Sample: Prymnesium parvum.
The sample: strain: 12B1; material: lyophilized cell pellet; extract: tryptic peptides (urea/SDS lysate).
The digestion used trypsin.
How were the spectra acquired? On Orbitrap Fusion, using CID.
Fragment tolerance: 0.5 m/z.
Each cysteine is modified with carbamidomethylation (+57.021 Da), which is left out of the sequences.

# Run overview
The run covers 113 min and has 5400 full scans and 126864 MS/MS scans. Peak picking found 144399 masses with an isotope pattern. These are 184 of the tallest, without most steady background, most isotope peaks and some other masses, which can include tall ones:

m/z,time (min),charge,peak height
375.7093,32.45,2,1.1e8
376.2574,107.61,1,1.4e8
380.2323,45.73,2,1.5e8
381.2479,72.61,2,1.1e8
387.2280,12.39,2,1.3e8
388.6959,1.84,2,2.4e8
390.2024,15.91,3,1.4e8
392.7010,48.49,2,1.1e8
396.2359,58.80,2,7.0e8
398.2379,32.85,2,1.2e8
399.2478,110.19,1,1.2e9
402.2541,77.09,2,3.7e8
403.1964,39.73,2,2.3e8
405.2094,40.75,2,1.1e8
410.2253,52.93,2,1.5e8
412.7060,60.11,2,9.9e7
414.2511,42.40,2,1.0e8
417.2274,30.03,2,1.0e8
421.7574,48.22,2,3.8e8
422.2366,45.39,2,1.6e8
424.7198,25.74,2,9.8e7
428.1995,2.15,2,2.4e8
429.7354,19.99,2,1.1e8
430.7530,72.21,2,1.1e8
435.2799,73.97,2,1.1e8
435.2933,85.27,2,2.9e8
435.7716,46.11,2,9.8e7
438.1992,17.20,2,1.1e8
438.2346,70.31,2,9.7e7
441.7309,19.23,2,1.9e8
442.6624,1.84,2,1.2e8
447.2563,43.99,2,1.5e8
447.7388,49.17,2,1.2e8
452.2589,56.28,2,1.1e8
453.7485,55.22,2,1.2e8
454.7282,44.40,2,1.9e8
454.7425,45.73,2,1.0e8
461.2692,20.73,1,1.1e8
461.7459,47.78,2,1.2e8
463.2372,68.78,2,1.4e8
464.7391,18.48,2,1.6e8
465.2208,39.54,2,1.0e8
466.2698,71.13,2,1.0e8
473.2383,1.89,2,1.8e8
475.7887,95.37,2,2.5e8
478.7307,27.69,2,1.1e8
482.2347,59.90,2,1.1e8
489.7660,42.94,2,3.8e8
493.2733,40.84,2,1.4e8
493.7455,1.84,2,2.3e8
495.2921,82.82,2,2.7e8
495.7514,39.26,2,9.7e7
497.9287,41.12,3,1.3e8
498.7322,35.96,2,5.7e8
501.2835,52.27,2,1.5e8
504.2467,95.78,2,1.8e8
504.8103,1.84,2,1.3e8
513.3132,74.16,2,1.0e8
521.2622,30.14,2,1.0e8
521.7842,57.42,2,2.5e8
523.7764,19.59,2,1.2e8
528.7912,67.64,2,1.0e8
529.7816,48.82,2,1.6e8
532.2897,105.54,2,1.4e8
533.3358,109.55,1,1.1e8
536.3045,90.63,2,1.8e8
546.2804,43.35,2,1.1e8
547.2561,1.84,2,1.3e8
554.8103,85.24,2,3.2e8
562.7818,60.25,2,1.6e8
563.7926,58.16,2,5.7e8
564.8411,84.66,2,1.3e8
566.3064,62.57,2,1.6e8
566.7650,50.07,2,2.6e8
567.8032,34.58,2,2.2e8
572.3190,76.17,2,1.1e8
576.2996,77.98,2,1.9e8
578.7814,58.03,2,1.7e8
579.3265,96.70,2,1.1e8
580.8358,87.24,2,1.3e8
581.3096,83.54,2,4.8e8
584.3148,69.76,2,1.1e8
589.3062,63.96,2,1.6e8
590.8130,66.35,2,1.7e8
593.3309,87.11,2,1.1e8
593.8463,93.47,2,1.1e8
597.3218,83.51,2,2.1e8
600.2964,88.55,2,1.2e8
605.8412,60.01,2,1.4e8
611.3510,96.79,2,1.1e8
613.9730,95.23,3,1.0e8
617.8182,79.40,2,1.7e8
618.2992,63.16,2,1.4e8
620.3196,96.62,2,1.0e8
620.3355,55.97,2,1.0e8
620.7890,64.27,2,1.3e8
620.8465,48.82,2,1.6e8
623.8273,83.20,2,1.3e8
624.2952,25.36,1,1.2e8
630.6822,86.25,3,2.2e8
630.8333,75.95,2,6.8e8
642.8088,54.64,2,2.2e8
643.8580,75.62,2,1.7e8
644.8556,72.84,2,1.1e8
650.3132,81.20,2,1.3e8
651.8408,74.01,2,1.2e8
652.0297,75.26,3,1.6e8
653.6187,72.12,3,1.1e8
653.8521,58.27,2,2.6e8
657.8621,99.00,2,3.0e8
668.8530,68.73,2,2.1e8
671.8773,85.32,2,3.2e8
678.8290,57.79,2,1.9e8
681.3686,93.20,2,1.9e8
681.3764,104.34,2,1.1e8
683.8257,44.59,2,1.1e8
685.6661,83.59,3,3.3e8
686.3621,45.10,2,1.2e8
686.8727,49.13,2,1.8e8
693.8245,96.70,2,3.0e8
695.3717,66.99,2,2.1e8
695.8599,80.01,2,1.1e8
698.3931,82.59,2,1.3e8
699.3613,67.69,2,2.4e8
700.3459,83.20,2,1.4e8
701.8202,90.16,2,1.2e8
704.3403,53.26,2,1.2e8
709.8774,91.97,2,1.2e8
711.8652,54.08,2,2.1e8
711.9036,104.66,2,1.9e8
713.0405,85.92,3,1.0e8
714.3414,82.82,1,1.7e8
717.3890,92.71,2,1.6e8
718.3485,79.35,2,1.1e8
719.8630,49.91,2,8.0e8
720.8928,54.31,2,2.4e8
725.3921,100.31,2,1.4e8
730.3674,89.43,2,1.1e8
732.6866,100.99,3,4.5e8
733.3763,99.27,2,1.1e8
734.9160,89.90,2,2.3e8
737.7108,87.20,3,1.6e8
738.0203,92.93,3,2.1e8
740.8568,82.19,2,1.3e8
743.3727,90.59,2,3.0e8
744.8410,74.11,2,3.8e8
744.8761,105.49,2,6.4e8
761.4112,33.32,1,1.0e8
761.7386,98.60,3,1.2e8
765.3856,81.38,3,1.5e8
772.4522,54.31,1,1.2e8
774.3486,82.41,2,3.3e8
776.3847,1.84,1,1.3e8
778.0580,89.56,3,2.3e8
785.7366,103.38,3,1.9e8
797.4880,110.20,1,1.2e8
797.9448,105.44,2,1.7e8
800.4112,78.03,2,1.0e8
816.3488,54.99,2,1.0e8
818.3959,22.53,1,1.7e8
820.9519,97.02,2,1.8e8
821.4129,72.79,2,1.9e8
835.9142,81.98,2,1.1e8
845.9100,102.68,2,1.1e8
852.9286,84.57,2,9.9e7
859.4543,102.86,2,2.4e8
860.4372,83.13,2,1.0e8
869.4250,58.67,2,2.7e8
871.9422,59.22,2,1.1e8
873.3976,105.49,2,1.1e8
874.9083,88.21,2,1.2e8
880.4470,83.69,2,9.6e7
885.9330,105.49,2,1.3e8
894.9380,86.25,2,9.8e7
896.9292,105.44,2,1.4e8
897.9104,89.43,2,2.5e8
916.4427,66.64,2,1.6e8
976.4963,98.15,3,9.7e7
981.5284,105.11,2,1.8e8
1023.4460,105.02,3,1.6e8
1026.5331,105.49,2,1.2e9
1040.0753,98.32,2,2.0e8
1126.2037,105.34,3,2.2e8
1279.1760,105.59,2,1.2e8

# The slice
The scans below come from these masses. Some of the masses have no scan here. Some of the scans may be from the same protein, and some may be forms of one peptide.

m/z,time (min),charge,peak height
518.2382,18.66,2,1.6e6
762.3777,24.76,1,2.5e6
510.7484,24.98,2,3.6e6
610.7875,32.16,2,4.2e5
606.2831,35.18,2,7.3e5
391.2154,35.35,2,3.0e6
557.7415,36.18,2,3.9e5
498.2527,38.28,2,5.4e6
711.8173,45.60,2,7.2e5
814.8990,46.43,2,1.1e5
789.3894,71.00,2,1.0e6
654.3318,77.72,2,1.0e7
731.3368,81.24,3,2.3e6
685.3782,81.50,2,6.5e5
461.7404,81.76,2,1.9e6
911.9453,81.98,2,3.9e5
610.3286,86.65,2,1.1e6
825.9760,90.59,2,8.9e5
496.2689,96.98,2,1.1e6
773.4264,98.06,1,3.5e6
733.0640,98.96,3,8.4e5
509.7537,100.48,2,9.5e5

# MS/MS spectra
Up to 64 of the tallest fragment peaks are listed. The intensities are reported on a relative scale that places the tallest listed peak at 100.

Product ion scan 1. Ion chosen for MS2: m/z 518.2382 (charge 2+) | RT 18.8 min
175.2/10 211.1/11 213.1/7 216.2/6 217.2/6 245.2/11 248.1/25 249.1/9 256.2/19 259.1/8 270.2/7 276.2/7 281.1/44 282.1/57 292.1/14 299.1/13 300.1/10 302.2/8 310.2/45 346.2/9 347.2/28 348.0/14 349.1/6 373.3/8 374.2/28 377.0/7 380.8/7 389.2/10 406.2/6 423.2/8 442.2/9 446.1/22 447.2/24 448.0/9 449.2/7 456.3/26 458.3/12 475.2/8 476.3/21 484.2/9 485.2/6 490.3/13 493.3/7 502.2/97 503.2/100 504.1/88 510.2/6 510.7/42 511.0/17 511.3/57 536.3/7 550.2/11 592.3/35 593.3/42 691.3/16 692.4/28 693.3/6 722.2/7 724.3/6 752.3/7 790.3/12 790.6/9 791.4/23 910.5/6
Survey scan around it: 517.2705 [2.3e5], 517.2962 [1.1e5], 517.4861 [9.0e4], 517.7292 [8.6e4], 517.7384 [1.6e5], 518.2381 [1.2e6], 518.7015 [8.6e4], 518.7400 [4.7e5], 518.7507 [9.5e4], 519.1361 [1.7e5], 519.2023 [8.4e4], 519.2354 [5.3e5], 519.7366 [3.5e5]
Fragment ions: no ion series assigned
Proposed peptide: no peptide assigned

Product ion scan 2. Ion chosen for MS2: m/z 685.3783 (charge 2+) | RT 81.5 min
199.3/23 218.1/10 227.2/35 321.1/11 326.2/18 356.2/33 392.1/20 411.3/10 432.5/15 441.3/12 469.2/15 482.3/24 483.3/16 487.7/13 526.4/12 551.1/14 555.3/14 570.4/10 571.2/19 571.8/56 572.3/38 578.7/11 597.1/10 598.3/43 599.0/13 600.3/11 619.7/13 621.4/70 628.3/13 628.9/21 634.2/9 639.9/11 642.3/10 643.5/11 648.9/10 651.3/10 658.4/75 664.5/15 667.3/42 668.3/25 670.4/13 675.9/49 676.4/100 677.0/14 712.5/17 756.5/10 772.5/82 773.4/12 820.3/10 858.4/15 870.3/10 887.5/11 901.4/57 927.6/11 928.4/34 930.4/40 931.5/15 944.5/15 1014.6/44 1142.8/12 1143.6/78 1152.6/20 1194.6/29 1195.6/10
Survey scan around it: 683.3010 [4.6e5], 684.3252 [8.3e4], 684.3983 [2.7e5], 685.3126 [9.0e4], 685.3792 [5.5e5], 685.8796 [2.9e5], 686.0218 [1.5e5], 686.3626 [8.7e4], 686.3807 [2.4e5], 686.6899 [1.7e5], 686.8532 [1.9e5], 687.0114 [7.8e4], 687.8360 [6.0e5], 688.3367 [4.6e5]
Fragment ions: y2 +AK (218.1); y6 (658.4); y7 +N (772.5); y8 +E (901.4); y9 +L (1014.6); y10 +E (1143.6); y10 2+ (572.3); y11 2+ +L (628.9); b2 +IL (227.2); b3 +E (356.2); b4 +L (469.2); b5 +E (598.3); b6 +N (712.5); b10 (1152.6); a2 (199.3); a4 (441.3); a5 (570.4); parent-H2O 2+ (676.4); y7 iso1 (773.4)
Proposed peptide: ILELENPETIAK
Est. probability: 0.99
Could also be: none found

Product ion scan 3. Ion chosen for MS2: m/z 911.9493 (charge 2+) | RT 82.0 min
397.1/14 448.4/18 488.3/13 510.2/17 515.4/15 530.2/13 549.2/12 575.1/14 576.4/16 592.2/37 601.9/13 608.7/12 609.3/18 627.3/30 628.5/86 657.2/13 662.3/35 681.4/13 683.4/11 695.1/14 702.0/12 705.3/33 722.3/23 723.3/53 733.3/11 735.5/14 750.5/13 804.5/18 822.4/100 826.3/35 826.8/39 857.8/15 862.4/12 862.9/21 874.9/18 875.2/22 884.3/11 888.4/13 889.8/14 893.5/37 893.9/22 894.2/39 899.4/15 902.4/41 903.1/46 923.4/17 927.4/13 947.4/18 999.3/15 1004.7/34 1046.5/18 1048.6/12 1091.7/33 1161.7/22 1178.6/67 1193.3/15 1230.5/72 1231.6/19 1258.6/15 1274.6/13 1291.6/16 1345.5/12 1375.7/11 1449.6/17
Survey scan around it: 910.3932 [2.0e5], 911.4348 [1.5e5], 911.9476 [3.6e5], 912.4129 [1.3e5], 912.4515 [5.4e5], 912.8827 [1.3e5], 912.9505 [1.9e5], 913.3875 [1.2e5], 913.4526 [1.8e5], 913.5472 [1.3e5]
Fragment ions: y4 (448.4); y5 +T (549.2); y6 +L (662.3); y9 +NEV (1004.7); y10 +S (1091.7); y11 +S (1178.6); y12 +L (1291.6); b13 (1161.7); b14 +L (1274.6); b15 +T (1375.7); b8-H2O (627.3); parent-H2O 2+ (903.1)
Proposed peptide: GAGTSSALSSNEVLTMAAR
Est. probability: 0.99
Could also be: none found

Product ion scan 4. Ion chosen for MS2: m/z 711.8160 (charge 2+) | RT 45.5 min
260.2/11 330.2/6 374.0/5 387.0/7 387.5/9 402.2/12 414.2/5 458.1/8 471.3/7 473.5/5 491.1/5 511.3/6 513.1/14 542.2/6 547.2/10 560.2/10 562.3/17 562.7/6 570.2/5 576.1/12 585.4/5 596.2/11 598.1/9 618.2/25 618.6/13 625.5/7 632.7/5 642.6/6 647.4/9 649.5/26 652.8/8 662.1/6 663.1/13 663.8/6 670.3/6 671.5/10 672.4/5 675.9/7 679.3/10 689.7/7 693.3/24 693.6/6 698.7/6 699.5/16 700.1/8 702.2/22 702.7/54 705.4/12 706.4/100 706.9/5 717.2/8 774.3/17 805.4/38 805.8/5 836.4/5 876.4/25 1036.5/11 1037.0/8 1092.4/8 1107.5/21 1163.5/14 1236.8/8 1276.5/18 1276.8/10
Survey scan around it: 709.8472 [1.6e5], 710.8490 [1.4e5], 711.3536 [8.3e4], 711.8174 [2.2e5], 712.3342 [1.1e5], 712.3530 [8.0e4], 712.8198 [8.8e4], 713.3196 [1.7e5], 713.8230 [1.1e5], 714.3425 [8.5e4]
Fragment ions: y2 +LK (260.2); y4 +AA (402.2); y5 +C (562.3); y6 +S (649.5); y7 +G (706.4); y8 +V (805.4); y9 +A (876.4); y10 +C (1036.5); y11 +A (1107.5); b4 (387.0); b5 +C (547.2); b6 +A (618.2); b7 +V (717.2); b8 +G (774.3); b11 +SCA (1092.4); b12 +A (1163.5); b13 +L (1276.5); parent-H2O 2+ (702.7)
Proposed peptide: GEEACAVGSCAALK
Est. probability: 0.99
Could also be: none found

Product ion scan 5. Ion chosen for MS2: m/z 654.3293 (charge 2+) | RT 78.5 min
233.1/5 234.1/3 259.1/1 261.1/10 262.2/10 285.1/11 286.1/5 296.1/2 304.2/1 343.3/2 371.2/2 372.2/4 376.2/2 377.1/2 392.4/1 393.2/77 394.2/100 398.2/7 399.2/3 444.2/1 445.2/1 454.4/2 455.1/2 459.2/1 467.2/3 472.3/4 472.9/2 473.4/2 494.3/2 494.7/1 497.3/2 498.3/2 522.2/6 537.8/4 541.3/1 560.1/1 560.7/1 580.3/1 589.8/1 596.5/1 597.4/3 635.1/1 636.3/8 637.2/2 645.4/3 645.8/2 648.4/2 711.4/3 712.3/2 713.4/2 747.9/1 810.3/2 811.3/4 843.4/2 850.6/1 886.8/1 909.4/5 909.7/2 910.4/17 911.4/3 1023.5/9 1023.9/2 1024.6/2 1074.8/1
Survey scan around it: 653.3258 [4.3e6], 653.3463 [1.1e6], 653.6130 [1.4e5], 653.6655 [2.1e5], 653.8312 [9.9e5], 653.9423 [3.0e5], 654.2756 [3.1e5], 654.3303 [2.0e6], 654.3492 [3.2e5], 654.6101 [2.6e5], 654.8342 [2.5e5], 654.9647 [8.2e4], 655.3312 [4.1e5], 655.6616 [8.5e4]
Fragment ions: no ion series assigned
Proposed peptide: not identified

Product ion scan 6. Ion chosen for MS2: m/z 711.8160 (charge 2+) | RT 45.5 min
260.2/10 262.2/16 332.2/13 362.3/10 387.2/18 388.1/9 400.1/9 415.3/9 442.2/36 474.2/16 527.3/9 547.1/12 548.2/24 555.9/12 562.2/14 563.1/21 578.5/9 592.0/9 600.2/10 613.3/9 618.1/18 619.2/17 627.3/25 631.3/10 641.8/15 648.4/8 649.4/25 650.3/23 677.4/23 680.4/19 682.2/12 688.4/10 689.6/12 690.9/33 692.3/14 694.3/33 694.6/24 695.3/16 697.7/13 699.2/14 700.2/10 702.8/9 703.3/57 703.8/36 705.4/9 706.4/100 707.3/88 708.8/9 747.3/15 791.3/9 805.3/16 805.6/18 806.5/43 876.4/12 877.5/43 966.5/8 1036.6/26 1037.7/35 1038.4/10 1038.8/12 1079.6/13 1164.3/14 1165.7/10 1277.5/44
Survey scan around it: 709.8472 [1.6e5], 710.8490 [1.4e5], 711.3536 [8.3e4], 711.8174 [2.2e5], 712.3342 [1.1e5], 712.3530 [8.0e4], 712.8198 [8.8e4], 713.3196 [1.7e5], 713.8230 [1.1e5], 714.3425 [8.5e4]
The same precursor as scan 4 and at about the same time. Shared peaks include that scan's b6, y2, y5, y6, y7, y8, y9 and y10.
Fragment ions: y2 +LK (260.2); y5 +CAA (562.2); y6 +S (649.4); y7 +G (706.4); y8 +V (805.3); y9 +A (876.4); y10 +C (1036.6); b4 (387.2); b6 +CA (618.1); y6-H2O (631.3); b6-H2O (600.2); parent-H2O 2+ (703.3); parent-NH3 2+ (703.8)
Proposed peptide: GEEACAVGSCAALK
Est. probability: 0.99
Could also be: none found

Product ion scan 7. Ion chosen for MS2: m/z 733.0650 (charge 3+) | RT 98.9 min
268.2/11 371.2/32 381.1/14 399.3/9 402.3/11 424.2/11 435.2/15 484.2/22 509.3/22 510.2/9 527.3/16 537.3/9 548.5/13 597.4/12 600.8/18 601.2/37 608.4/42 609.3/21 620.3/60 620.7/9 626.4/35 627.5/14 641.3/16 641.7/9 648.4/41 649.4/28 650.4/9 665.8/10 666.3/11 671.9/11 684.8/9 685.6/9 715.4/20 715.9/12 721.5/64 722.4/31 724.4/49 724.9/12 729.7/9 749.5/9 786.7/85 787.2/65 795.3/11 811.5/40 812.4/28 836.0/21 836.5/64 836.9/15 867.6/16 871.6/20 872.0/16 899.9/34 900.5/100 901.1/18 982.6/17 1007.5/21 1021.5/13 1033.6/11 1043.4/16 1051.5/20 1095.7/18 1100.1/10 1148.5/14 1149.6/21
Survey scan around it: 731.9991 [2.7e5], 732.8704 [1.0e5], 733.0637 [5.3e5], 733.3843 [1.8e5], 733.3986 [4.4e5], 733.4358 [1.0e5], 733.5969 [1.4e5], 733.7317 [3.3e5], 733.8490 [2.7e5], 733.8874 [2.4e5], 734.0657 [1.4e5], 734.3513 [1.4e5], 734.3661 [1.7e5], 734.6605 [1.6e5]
Fragment ions: y5 (648.4); y8 +CQD (1051.5); y9 +P (1148.5); y12 2+ +PGR (729.7); y13 2+ +L (786.7); y14 2+ +V (836.0); y15 2+ +A (871.6); y16 2+ +G (900.5); y18 2+ +TL (1007.5); y18 3+ (671.9); b4 (399.3); b6 +GA (527.3); b7 +V (626.4); b9 +LP (836.5); b3-H2O (268.2); b6-H2O (509.3); b7-H2O (608.4); y8-H2O or y19-H2O 2+ (1033.6); b6-H2O iso1 (510.2); b7-H2O iso1 (609.3); b7 iso1 (627.5)
Proposed peptide: LATLGAVLPGRPCQDVLNFR
Est. probability: 0.99
Could also be: none found

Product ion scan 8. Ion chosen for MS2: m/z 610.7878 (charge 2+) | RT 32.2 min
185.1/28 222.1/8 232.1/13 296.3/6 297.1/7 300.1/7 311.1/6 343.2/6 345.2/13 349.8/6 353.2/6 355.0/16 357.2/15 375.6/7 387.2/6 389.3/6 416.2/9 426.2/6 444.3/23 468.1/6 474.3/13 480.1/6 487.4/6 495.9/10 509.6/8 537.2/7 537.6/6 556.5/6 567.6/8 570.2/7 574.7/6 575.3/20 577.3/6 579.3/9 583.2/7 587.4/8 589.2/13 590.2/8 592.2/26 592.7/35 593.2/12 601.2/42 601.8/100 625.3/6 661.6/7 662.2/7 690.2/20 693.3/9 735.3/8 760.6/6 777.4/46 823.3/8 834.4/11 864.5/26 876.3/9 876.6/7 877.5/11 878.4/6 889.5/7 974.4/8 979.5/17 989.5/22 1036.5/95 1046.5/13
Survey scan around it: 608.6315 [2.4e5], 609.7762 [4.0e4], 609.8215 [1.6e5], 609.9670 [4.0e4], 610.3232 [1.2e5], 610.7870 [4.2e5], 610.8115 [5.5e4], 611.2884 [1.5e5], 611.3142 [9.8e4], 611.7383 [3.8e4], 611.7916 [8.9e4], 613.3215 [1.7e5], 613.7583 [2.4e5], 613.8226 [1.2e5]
Fragment ions: y3 +AVR (345.2); y4 +E (474.3); y5 +D (589.2); y6 +T (690.2); y7 +S (777.4); y7 2+ (389.3); y8 +S (864.5); y9 +D (979.5); y10 +G (1036.5); y11 2+ +I (575.3); b2 +AI (185.1); b4 +GD (357.2); b5 +S (444.3); b9 (876.3); b11 +AV (1046.5); b5-H2O (426.2); a5 (416.2); parent-H2O 2+ (601.8)
Proposed peptide: AIGDSSTDEAVR
Est. probability: 0.99
Could also be: none found

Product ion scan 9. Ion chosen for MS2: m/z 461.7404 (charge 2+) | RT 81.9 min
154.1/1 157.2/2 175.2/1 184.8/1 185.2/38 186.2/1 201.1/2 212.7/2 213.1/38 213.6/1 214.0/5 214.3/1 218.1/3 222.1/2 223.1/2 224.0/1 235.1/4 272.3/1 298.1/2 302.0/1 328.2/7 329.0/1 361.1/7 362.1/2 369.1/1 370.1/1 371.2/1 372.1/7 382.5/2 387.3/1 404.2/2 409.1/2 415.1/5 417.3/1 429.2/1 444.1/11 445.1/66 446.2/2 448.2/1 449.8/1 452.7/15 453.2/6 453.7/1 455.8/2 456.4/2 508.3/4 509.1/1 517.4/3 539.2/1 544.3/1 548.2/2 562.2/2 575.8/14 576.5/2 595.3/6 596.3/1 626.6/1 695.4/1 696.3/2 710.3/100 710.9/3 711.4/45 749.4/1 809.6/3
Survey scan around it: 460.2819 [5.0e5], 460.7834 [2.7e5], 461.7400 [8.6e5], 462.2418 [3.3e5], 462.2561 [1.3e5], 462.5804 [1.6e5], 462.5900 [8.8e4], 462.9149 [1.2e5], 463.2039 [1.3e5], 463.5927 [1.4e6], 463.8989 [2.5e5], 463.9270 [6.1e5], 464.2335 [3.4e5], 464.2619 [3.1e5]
Fragment ions: y2 +WR (361.1); y3 +F (508.3); y4 +S (595.3); y4 2+ (298.1); y5 +D (710.3); b2 +LV (213.1); b3 +D (328.2); b4 +S (415.1); b5 +F (562.2); a2 (185.2); parent-H2O 2+ (452.7); y2 iso1 (362.1); y3 iso1 (509.1); y4 iso1 (596.3)
Proposed peptide: LVDSFWR
Est. probability: 0.99
Could also be: none found

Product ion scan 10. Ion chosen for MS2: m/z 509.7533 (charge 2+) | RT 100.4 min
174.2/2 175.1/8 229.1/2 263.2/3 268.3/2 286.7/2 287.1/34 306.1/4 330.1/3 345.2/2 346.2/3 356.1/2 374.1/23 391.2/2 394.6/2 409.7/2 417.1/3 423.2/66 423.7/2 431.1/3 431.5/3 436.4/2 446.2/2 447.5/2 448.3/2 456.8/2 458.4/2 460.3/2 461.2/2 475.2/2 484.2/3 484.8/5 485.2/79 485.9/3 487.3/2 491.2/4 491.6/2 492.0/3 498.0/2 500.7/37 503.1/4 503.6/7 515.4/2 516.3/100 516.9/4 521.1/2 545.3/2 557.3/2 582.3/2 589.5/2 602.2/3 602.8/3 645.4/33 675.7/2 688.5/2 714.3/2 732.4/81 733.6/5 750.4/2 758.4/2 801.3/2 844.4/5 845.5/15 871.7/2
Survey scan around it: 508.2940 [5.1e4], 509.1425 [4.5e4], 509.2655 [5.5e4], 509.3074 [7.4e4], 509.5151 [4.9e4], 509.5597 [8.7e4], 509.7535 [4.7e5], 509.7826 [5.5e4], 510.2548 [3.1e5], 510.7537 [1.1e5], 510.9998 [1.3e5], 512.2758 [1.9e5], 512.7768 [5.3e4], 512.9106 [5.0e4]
Fragment ions: y1 +R (175.1); y2 +M (306.1); y4 +PL (516.3); y5 +E (645.4); y6 +S (732.4); y7 +L (845.5); y7 2+ (423.2); b1 +[+42.0106]-M (174.2); b2 +L (287.1); b3 +S (374.1); b4 +E (503.1); b7 +PLM (844.4); b4-H2O (485.2); a3 (346.2); a4 (475.2); parent-H2O 2+ (500.7)
Proposed peptide: [+42.0106]-MLSEPLMR
Est. probability: 0.99
Could also be: none found

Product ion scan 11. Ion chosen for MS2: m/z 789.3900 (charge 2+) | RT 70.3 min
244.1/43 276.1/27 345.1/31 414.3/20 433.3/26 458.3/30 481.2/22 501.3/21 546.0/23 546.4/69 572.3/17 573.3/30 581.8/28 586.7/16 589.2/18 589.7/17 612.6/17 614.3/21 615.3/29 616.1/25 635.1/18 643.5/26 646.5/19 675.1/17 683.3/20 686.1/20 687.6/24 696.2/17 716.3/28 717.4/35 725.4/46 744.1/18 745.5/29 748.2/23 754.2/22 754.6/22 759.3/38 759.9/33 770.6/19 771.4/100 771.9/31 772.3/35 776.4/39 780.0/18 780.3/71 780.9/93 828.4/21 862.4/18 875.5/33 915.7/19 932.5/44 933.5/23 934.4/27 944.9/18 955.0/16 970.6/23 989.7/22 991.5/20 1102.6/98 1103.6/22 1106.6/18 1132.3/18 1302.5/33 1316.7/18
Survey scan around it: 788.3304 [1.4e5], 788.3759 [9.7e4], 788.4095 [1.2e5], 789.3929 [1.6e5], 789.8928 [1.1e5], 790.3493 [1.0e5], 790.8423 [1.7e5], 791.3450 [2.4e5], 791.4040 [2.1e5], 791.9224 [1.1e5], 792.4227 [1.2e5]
Fragment ions: no ion series assigned
Proposed peptide: no peptide assigned

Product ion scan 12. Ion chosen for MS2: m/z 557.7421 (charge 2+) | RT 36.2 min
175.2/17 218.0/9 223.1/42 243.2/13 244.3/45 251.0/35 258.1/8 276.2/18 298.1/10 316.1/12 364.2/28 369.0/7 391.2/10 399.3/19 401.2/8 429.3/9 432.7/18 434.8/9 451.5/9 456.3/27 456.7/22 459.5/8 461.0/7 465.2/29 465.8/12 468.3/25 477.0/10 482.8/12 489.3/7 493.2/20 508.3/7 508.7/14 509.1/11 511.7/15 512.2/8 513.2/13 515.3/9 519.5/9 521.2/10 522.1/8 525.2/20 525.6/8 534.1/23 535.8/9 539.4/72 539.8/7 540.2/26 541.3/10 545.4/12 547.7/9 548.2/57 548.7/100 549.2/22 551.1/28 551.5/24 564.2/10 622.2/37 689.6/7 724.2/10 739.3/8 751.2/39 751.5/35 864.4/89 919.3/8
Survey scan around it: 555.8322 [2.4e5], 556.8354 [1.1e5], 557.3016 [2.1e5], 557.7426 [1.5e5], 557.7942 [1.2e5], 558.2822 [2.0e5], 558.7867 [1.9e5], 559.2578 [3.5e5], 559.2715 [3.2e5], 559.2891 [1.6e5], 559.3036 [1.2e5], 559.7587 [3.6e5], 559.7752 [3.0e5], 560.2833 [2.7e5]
Fragment ions: y1 +R (175.2); y2 +T (276.2); y3 +D (391.2); y4 +C (551.1); y5 +A (622.2); y6 +E (751.2); y7 +I (864.4); y7 2+ (432.7); b2 +SY (251.0); b3 +I (364.2); b4 +E (493.2); b5 +A (564.2); b6 +C (724.2); y2-H2O (258.1); a2 (223.1); parent-H2O 2+ (548.7)
Proposed peptide: SYIEACDTR
Est. probability: 0.99
Could also be: none found

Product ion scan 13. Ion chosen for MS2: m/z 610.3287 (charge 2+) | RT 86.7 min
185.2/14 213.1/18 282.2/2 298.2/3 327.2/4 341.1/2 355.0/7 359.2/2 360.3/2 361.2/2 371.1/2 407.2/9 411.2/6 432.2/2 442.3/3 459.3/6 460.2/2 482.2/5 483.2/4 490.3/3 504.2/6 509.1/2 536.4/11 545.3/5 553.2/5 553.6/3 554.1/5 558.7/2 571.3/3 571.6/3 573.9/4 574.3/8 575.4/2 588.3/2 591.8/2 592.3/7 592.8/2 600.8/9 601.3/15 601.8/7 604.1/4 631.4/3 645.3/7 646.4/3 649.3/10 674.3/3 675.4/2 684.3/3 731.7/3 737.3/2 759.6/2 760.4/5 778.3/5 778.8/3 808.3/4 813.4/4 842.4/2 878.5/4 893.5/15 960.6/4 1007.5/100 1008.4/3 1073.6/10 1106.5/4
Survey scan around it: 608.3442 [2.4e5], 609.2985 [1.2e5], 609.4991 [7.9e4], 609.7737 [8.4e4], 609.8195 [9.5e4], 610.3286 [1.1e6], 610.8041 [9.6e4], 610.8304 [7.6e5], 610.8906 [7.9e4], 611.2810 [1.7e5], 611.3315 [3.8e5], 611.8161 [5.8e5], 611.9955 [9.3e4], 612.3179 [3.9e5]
Fragment ions: y3 +FIK (407.2); y4 +E (536.4); y5 +L (649.3); y6 +E (778.3); y7 +D (893.5); y8 +N (1007.5); y9 +V (1106.5); b2 +LV (213.1); b3 +N (327.2); b4 +D (442.3); b5 +E (571.3); b6 +L (684.3); b7 +E (813.4); b8 +F (960.6); b9 +I (1073.6); y5-H2O (631.4); y6-H2O (760.4); b5-H2O (553.2); a2 (185.2); parent-H2O 2+ (601.3); y8 iso1 (1008.4)
Proposed peptide: LVNDELEFIK
Est. probability: 0.99
Could also be: none found

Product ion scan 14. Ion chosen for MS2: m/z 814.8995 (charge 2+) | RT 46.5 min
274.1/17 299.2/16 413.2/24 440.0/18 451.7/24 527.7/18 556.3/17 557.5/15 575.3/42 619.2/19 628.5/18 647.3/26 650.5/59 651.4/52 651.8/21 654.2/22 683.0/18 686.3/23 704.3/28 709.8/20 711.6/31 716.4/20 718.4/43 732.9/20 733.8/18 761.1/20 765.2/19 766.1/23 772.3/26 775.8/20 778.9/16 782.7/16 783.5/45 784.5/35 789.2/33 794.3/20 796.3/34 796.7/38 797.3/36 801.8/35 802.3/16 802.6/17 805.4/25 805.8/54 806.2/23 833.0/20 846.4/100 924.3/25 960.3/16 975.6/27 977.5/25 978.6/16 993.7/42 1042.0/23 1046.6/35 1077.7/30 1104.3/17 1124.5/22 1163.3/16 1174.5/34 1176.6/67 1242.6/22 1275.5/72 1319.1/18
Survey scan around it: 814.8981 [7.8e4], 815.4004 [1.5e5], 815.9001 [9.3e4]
Fragment ions: y6 (647.3); y7 +A (718.4); y8 +A (789.2); y9 +G (846.4); y10 +E (975.6); y11 +A (1046.6); y13 +GA (1174.5); y14 2+ +Q (651.8); b8 (654.2); b9 +E (783.5); y8-NH3 (772.3); a4 (299.2); parent-H2O 2+ (805.8)
Proposed peptide: AAALQGAAEGAANEGTAR
Est. probability: 0.99
Could also be: none found

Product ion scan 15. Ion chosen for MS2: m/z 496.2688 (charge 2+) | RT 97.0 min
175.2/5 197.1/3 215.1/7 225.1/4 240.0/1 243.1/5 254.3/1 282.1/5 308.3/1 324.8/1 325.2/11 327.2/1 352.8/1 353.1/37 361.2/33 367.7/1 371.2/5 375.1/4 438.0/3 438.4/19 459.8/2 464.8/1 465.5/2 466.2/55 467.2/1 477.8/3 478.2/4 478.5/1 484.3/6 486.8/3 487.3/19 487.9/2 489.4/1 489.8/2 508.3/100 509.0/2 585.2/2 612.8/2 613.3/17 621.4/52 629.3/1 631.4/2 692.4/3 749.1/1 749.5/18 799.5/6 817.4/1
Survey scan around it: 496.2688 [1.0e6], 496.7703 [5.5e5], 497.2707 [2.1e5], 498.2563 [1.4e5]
Fragment ions: y1 +R (175.2); y2 +W (361.2); y3 +F (508.3); y4 +I (621.4); y5 +A (692.4); y6 +G (749.5); b2 +EL (243.1); b4 +GA (371.2); b5 +I (484.3); b2-H2O (225.1); b3-H2O (282.1); b4-H2O (353.1); b6-H2O (613.3); b7-H2O (799.5); a2 (215.1); parent-H2O 2+ (487.3)
Proposed peptide: ELGAIFWR
Est. probability: 0.99
Could also be: none found

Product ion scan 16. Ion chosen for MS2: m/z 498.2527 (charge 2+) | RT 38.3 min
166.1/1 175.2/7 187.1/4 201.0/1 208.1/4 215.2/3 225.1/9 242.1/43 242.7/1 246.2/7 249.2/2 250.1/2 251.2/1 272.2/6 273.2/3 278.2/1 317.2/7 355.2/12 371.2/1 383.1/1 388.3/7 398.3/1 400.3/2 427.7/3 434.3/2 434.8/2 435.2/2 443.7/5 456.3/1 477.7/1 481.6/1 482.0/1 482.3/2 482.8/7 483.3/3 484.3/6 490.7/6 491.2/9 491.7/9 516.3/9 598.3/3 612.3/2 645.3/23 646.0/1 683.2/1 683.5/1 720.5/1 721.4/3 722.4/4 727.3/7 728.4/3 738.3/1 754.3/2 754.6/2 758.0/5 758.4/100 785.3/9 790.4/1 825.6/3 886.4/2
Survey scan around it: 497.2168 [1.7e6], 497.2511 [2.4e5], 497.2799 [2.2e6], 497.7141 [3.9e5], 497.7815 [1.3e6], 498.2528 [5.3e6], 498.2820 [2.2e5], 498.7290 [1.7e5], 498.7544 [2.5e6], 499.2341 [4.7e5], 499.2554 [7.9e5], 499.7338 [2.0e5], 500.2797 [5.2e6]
Fragment ions: no ion series assigned
Proposed peptide: no confident match

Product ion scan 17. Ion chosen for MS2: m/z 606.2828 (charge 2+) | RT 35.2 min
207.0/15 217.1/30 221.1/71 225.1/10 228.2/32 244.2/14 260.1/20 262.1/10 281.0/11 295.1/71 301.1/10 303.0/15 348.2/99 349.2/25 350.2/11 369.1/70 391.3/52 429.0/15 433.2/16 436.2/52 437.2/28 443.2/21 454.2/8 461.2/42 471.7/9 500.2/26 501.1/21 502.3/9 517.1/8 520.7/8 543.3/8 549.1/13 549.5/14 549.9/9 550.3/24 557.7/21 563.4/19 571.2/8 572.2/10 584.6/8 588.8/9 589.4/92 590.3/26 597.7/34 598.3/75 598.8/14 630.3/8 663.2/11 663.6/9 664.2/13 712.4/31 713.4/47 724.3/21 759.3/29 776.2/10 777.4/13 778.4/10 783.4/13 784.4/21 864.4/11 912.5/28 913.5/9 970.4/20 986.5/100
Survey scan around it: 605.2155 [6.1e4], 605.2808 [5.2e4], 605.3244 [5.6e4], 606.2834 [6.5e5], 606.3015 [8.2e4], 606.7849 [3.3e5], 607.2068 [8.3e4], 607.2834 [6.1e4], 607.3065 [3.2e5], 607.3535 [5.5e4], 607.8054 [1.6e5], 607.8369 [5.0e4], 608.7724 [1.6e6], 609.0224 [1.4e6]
Fragment ions: y2 +SR (262.1); y4 +SS (436.2); y6 +YL (712.4); y7 +A (783.4); b3 +DGQ (301.1); b4 +Q (429.0); b5 +A (500.2); b6 +Y (663.2); b7 +L (776.2); y2-H2O (244.2); b7-NH3 (759.3); y5 or y10 2+ (549.1)
Proposed peptide: DGQQAYLSSSR
Est. probability: 0.99
Could also be: none found

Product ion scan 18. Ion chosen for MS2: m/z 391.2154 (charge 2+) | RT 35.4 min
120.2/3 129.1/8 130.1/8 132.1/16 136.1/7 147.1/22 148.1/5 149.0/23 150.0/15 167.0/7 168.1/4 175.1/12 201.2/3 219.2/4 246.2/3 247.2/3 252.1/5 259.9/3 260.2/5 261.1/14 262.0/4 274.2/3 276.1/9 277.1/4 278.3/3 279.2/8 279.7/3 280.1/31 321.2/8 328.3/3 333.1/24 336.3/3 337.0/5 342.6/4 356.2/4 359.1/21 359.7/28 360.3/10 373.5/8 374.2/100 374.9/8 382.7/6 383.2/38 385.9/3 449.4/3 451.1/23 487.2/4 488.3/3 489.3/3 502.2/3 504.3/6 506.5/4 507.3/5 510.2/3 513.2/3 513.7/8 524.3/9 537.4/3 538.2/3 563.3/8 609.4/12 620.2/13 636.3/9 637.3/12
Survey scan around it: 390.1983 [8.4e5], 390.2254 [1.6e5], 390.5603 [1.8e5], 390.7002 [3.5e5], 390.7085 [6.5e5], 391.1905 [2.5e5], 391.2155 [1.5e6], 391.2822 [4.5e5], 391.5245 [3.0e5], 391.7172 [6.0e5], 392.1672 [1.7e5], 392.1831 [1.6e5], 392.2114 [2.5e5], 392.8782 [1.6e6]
Fragment ions: no ion series assigned
Proposed peptide: no reliable match

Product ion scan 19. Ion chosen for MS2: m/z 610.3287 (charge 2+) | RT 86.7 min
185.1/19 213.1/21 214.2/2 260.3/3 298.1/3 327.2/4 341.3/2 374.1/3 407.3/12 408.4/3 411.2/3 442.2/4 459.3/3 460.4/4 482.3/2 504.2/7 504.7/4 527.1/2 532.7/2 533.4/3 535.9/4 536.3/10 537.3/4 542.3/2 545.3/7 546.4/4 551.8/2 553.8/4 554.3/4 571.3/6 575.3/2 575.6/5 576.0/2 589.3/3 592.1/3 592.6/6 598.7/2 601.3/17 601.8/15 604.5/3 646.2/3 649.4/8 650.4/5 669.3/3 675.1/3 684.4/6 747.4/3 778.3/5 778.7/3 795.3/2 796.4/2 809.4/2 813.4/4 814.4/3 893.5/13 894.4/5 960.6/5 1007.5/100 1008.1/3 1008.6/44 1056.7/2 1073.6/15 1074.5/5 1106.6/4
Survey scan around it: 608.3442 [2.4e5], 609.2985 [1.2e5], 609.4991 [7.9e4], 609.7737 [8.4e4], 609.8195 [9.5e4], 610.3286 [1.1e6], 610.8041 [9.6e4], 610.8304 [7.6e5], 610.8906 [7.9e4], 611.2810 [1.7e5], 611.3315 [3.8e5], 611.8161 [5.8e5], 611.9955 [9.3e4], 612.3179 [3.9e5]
Same precursor as scan 13 and at about the same time. Shared peaks include that scan's b8, b9, y3, y4, y5, y7, y8 and y9.
Fragment ions: y2 +IK (260.3); y3 +F (407.3); y4 +E (536.3); y5 +L (649.4); y7 +DE (893.5); y8 +N (1007.5); y9 +V (1106.6); y9 2+ (553.8); b2 +LV (213.1); b3 +N (327.2); b4 +D (442.2); b5 +E (571.3); b6 +L (684.4); b7 +E (813.4); b8 +F (960.6); b9 +I (1073.6); b5-NH3 (554.3); b7-H2O (795.3); b7-NH3 (796.4); a2 (185.1); parent-H2O 2+ (601.3); y3 iso1 (408.4); y4 iso1 (537.3); b7 iso1 (814.4); y7 iso1 (894.4); b9 iso1 (1074.5)
Proposed peptide: LVNDELEFIK
Est. probability: 0.99
Could also be: none found

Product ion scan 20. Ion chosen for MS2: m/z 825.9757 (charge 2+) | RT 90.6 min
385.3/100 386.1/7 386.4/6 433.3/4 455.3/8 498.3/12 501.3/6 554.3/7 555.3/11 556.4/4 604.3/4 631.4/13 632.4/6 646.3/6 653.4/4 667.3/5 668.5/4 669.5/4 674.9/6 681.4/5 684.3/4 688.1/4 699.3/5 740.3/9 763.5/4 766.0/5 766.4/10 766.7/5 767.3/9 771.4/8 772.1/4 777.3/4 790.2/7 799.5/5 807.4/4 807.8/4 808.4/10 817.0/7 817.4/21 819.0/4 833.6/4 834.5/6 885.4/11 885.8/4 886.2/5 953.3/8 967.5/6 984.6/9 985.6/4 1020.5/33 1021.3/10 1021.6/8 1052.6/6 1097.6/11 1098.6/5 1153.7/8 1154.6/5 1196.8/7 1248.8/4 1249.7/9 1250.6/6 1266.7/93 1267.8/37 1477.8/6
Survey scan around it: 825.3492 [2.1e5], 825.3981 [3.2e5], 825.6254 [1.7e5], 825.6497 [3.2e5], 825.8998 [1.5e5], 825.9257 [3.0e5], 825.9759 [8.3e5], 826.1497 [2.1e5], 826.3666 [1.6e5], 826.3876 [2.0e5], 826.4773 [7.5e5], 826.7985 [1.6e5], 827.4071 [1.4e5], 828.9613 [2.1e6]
Fragment ions: y3 +PIR (385.3); y4 +I (498.3); y5 +G (555.3); y7 +SE (771.4); y8 +N (885.4); y9 +V (984.6); y10 +I (1097.6); y11 +V (1196.8); b5 (455.3); b6 +V (554.3); b8 +IV (766.4); b12 (1153.7); b13 +I (1266.7); y14-NH3 (1477.8); b13-NH3 (1249.7); parent-H2O 2+ (817.0); y5 iso1 (556.4); y9 iso1 (985.6); y10 iso1 (1098.6); b12 iso1 (1154.6); b13-NH3 iso1 (1250.6); b13 iso1 (1267.8)
Proposed peptide: GVQGIVIVNSEGIPIR
Est. probability: 0.99
Could also be: none found

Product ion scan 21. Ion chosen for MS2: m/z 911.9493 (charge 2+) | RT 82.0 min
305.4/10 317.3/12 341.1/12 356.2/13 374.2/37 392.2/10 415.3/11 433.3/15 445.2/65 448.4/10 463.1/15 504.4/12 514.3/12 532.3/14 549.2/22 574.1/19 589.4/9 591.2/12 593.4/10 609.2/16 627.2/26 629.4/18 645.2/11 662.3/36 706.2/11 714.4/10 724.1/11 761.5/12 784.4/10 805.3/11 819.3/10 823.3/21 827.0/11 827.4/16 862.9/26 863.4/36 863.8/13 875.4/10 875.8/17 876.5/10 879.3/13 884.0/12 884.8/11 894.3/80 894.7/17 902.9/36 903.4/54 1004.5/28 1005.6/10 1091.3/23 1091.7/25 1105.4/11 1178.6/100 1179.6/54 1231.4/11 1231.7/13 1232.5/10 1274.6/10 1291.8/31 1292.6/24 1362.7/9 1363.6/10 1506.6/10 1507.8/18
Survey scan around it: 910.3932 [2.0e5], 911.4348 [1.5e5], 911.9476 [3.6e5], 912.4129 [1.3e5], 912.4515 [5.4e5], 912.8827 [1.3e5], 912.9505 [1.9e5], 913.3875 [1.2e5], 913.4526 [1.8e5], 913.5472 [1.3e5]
Same precursor as scan 3 and at about the same time. Recurring here: that scan's b14, y4, y5, y6, y9, y10, y11 and y12.
Fragment ions: y3 +AAR (317.3); y4 +M (448.4); y5 +T (549.2); y6 +L (662.3); y7 +V (761.5); y9 +NE (1004.5); y10 +S (1091.7); y11 +S (1178.6); y12 +L (1291.8); y13 +A (1362.7); b5 (374.2); b7 +SA (532.3); b8 +L (645.2); b14 (1274.6); b16 +TM (1506.6); b5-H2O (356.2); b7-H2O (514.3); b8-H2O (627.2); b9-H2O (714.4); a6 (433.3); a7 (504.4); parent-H2O 2+ (903.4); y9 iso1 (1005.6); y11 iso1 (1179.6); y12 iso1 (1292.6); y13 iso1 (1363.6)
Proposed peptide: GAGTSSALSSNEVLTMAAR
Est. probability: 0.99
Could also be: none found

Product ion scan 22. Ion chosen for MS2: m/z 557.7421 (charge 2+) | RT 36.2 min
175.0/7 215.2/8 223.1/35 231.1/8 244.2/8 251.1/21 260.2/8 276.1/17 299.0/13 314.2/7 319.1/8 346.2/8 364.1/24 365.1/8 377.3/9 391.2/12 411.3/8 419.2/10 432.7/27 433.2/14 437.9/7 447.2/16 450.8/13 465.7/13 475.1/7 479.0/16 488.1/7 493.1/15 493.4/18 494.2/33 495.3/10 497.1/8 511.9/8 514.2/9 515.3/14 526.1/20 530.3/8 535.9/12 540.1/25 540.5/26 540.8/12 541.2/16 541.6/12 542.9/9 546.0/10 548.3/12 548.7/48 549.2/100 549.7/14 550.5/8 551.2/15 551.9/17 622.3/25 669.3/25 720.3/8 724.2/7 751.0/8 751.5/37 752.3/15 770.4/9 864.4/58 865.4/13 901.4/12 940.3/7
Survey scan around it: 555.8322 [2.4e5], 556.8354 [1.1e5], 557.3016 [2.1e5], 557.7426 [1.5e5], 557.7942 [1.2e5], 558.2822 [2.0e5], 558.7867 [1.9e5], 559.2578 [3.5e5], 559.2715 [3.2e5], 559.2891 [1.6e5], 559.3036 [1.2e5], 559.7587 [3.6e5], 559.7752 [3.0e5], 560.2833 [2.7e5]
The same precursor as scan 12 and at about the same time. Recurring here: scan 12's y1, y2, y3, y4, y5, y6, y7 and y7 2+.
Fragment ions: y1 +R (175.0); y2 +T (276.1); y3 +D (391.2); y4 +C (551.2); y5 +A (622.3); y6 +E (751.5); y7 +I (864.4); y7 2+ (432.7); y8 2+ +Y (514.2); b2 +SY (251.1); b3 +I (364.1); b6 +EAC (724.2); b8 +DT (940.3); b3-H2O (346.2); b4-H2O (475.1); a2 (223.1); parent-H2O 2+ (548.7); b3 iso1 (365.1); y6 iso1 (752.3); y7 iso1 (865.4)
Proposed peptide: SYIEACDTR
Est. probability: 0.99
Could also be: none found

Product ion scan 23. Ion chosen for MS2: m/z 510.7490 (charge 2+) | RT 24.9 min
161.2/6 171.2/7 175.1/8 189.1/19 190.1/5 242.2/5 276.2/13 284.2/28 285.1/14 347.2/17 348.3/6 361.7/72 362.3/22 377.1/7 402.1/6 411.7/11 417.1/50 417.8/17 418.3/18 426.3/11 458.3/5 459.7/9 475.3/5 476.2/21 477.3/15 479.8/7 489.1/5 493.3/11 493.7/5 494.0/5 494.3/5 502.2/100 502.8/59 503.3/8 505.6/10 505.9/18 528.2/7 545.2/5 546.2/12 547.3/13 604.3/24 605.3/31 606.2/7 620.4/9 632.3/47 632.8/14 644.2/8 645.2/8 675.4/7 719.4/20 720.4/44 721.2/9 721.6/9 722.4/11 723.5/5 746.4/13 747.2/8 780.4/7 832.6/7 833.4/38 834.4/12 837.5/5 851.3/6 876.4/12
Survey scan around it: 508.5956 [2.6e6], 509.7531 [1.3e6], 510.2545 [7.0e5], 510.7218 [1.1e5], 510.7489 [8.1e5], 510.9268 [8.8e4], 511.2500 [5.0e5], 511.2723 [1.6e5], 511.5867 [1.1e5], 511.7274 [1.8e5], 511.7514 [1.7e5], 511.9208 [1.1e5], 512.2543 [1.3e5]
Fragment ions: y1 +R (175.1); y2 +T (276.2); y3 +A (347.2); y4 +E (476.2); y5 +A (547.3); y6 +G (604.3); y7 +D (719.4); b2 +ST (189.1); b4 +LD (417.1); b6 +GA (545.2); b2-H2O (171.2); b3-H2O (284.2); b6-NH3 (528.2); a2 (161.2)
Proposed peptide: STLDGAEATR
Est. probability: 0.99
Could also be: none found

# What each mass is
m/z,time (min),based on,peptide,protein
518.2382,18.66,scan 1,unassigned,-
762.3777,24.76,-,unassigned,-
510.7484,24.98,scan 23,STLDGAEATR,Dynein light chain roadblock (A0AB34J6V7)
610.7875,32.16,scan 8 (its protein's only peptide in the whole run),AIGDSSTDEAVR,Cytochrome b561 domain-containing protein (A0AB34JJ12) (rests on one peptide)
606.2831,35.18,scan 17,DGQQAYLSSSR,mannose-6-phosphate isomerase (A0AB34JWY4)
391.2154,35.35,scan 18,unassigned,-
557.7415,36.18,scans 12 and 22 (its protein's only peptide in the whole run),SYIEACDTR,Hexosyltransferase (A0AB34IMC3) (rests on one peptide)
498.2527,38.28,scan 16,unassigned,-
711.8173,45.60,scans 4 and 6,GEEACAVGSCAALK,2-oxoisovalerate dehydrogenase subunit alpha (A0AB34IS27)
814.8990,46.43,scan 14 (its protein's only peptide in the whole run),AAALQGAAEGAANEGTAR,Uncharacterized protein (A0AB34JMY3) (rests on one peptide)
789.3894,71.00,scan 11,unassigned,-
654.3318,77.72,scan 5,unassigned,-
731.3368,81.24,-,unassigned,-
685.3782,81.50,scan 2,ILELENPETIAK,Aminoglycoside phosphotransferase domain-containing protein (A0AB34J719)
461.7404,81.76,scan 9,LVDSFWR,Vacuolar iron transporter 1 (A0AB34IIW5)
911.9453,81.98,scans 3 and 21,GAGTSSALSSNEVLTMAAR,Uncharacterized protein (A0AB34JJ98)
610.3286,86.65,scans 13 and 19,LVNDELEFIK,Uncharacterized protein (A0AB34JJ98)
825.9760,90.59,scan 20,GVQGIVIVNSEGIPIR,Dynein light chain roadblock (A0AB34J6V7)
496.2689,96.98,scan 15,ELGAIFWR,2-oxoisovalerate dehydrogenase subunit alpha (A0AB34IS27)
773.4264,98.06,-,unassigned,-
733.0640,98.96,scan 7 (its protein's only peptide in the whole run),LATLGAVLPGRPCQDVLNFR,Amine oxidase (A0AB34JT35) (rests on one peptide)
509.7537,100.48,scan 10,[+42.0106]-MLSEPLMR,Vacuolar iron transporter 1 (A0AB34IIW5)

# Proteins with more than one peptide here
- Scans 3, 13, 19 and 21: 2 peptides of Uncharacterized protein (AB1Y20_022588, A0AB34JJ98). These scans cover residues 56-65 and 76-94 of its 395 residues.
- Scans 4, 6 and 15: 2 peptides of 2-oxoisovalerate dehydrogenase subunit alpha (AB1Y20_008625, A0AB34IS27). These scans cover residues 120-133 and 144-151 of its 440 residues.
- Scans 9 and 10: 2 peptides of Vacuolar iron transporter 1 (AB1Y20_013678, A0AB34IIW5). These scans cover residues 1-8 and 267-273 of its 283 residues.
- Scans 20 and 23: 2 peptides of Dynein light chain roadblock (AB1Y20_003517, A0AB34J6V7). These scans cover residues 16-41 of its 98 residues.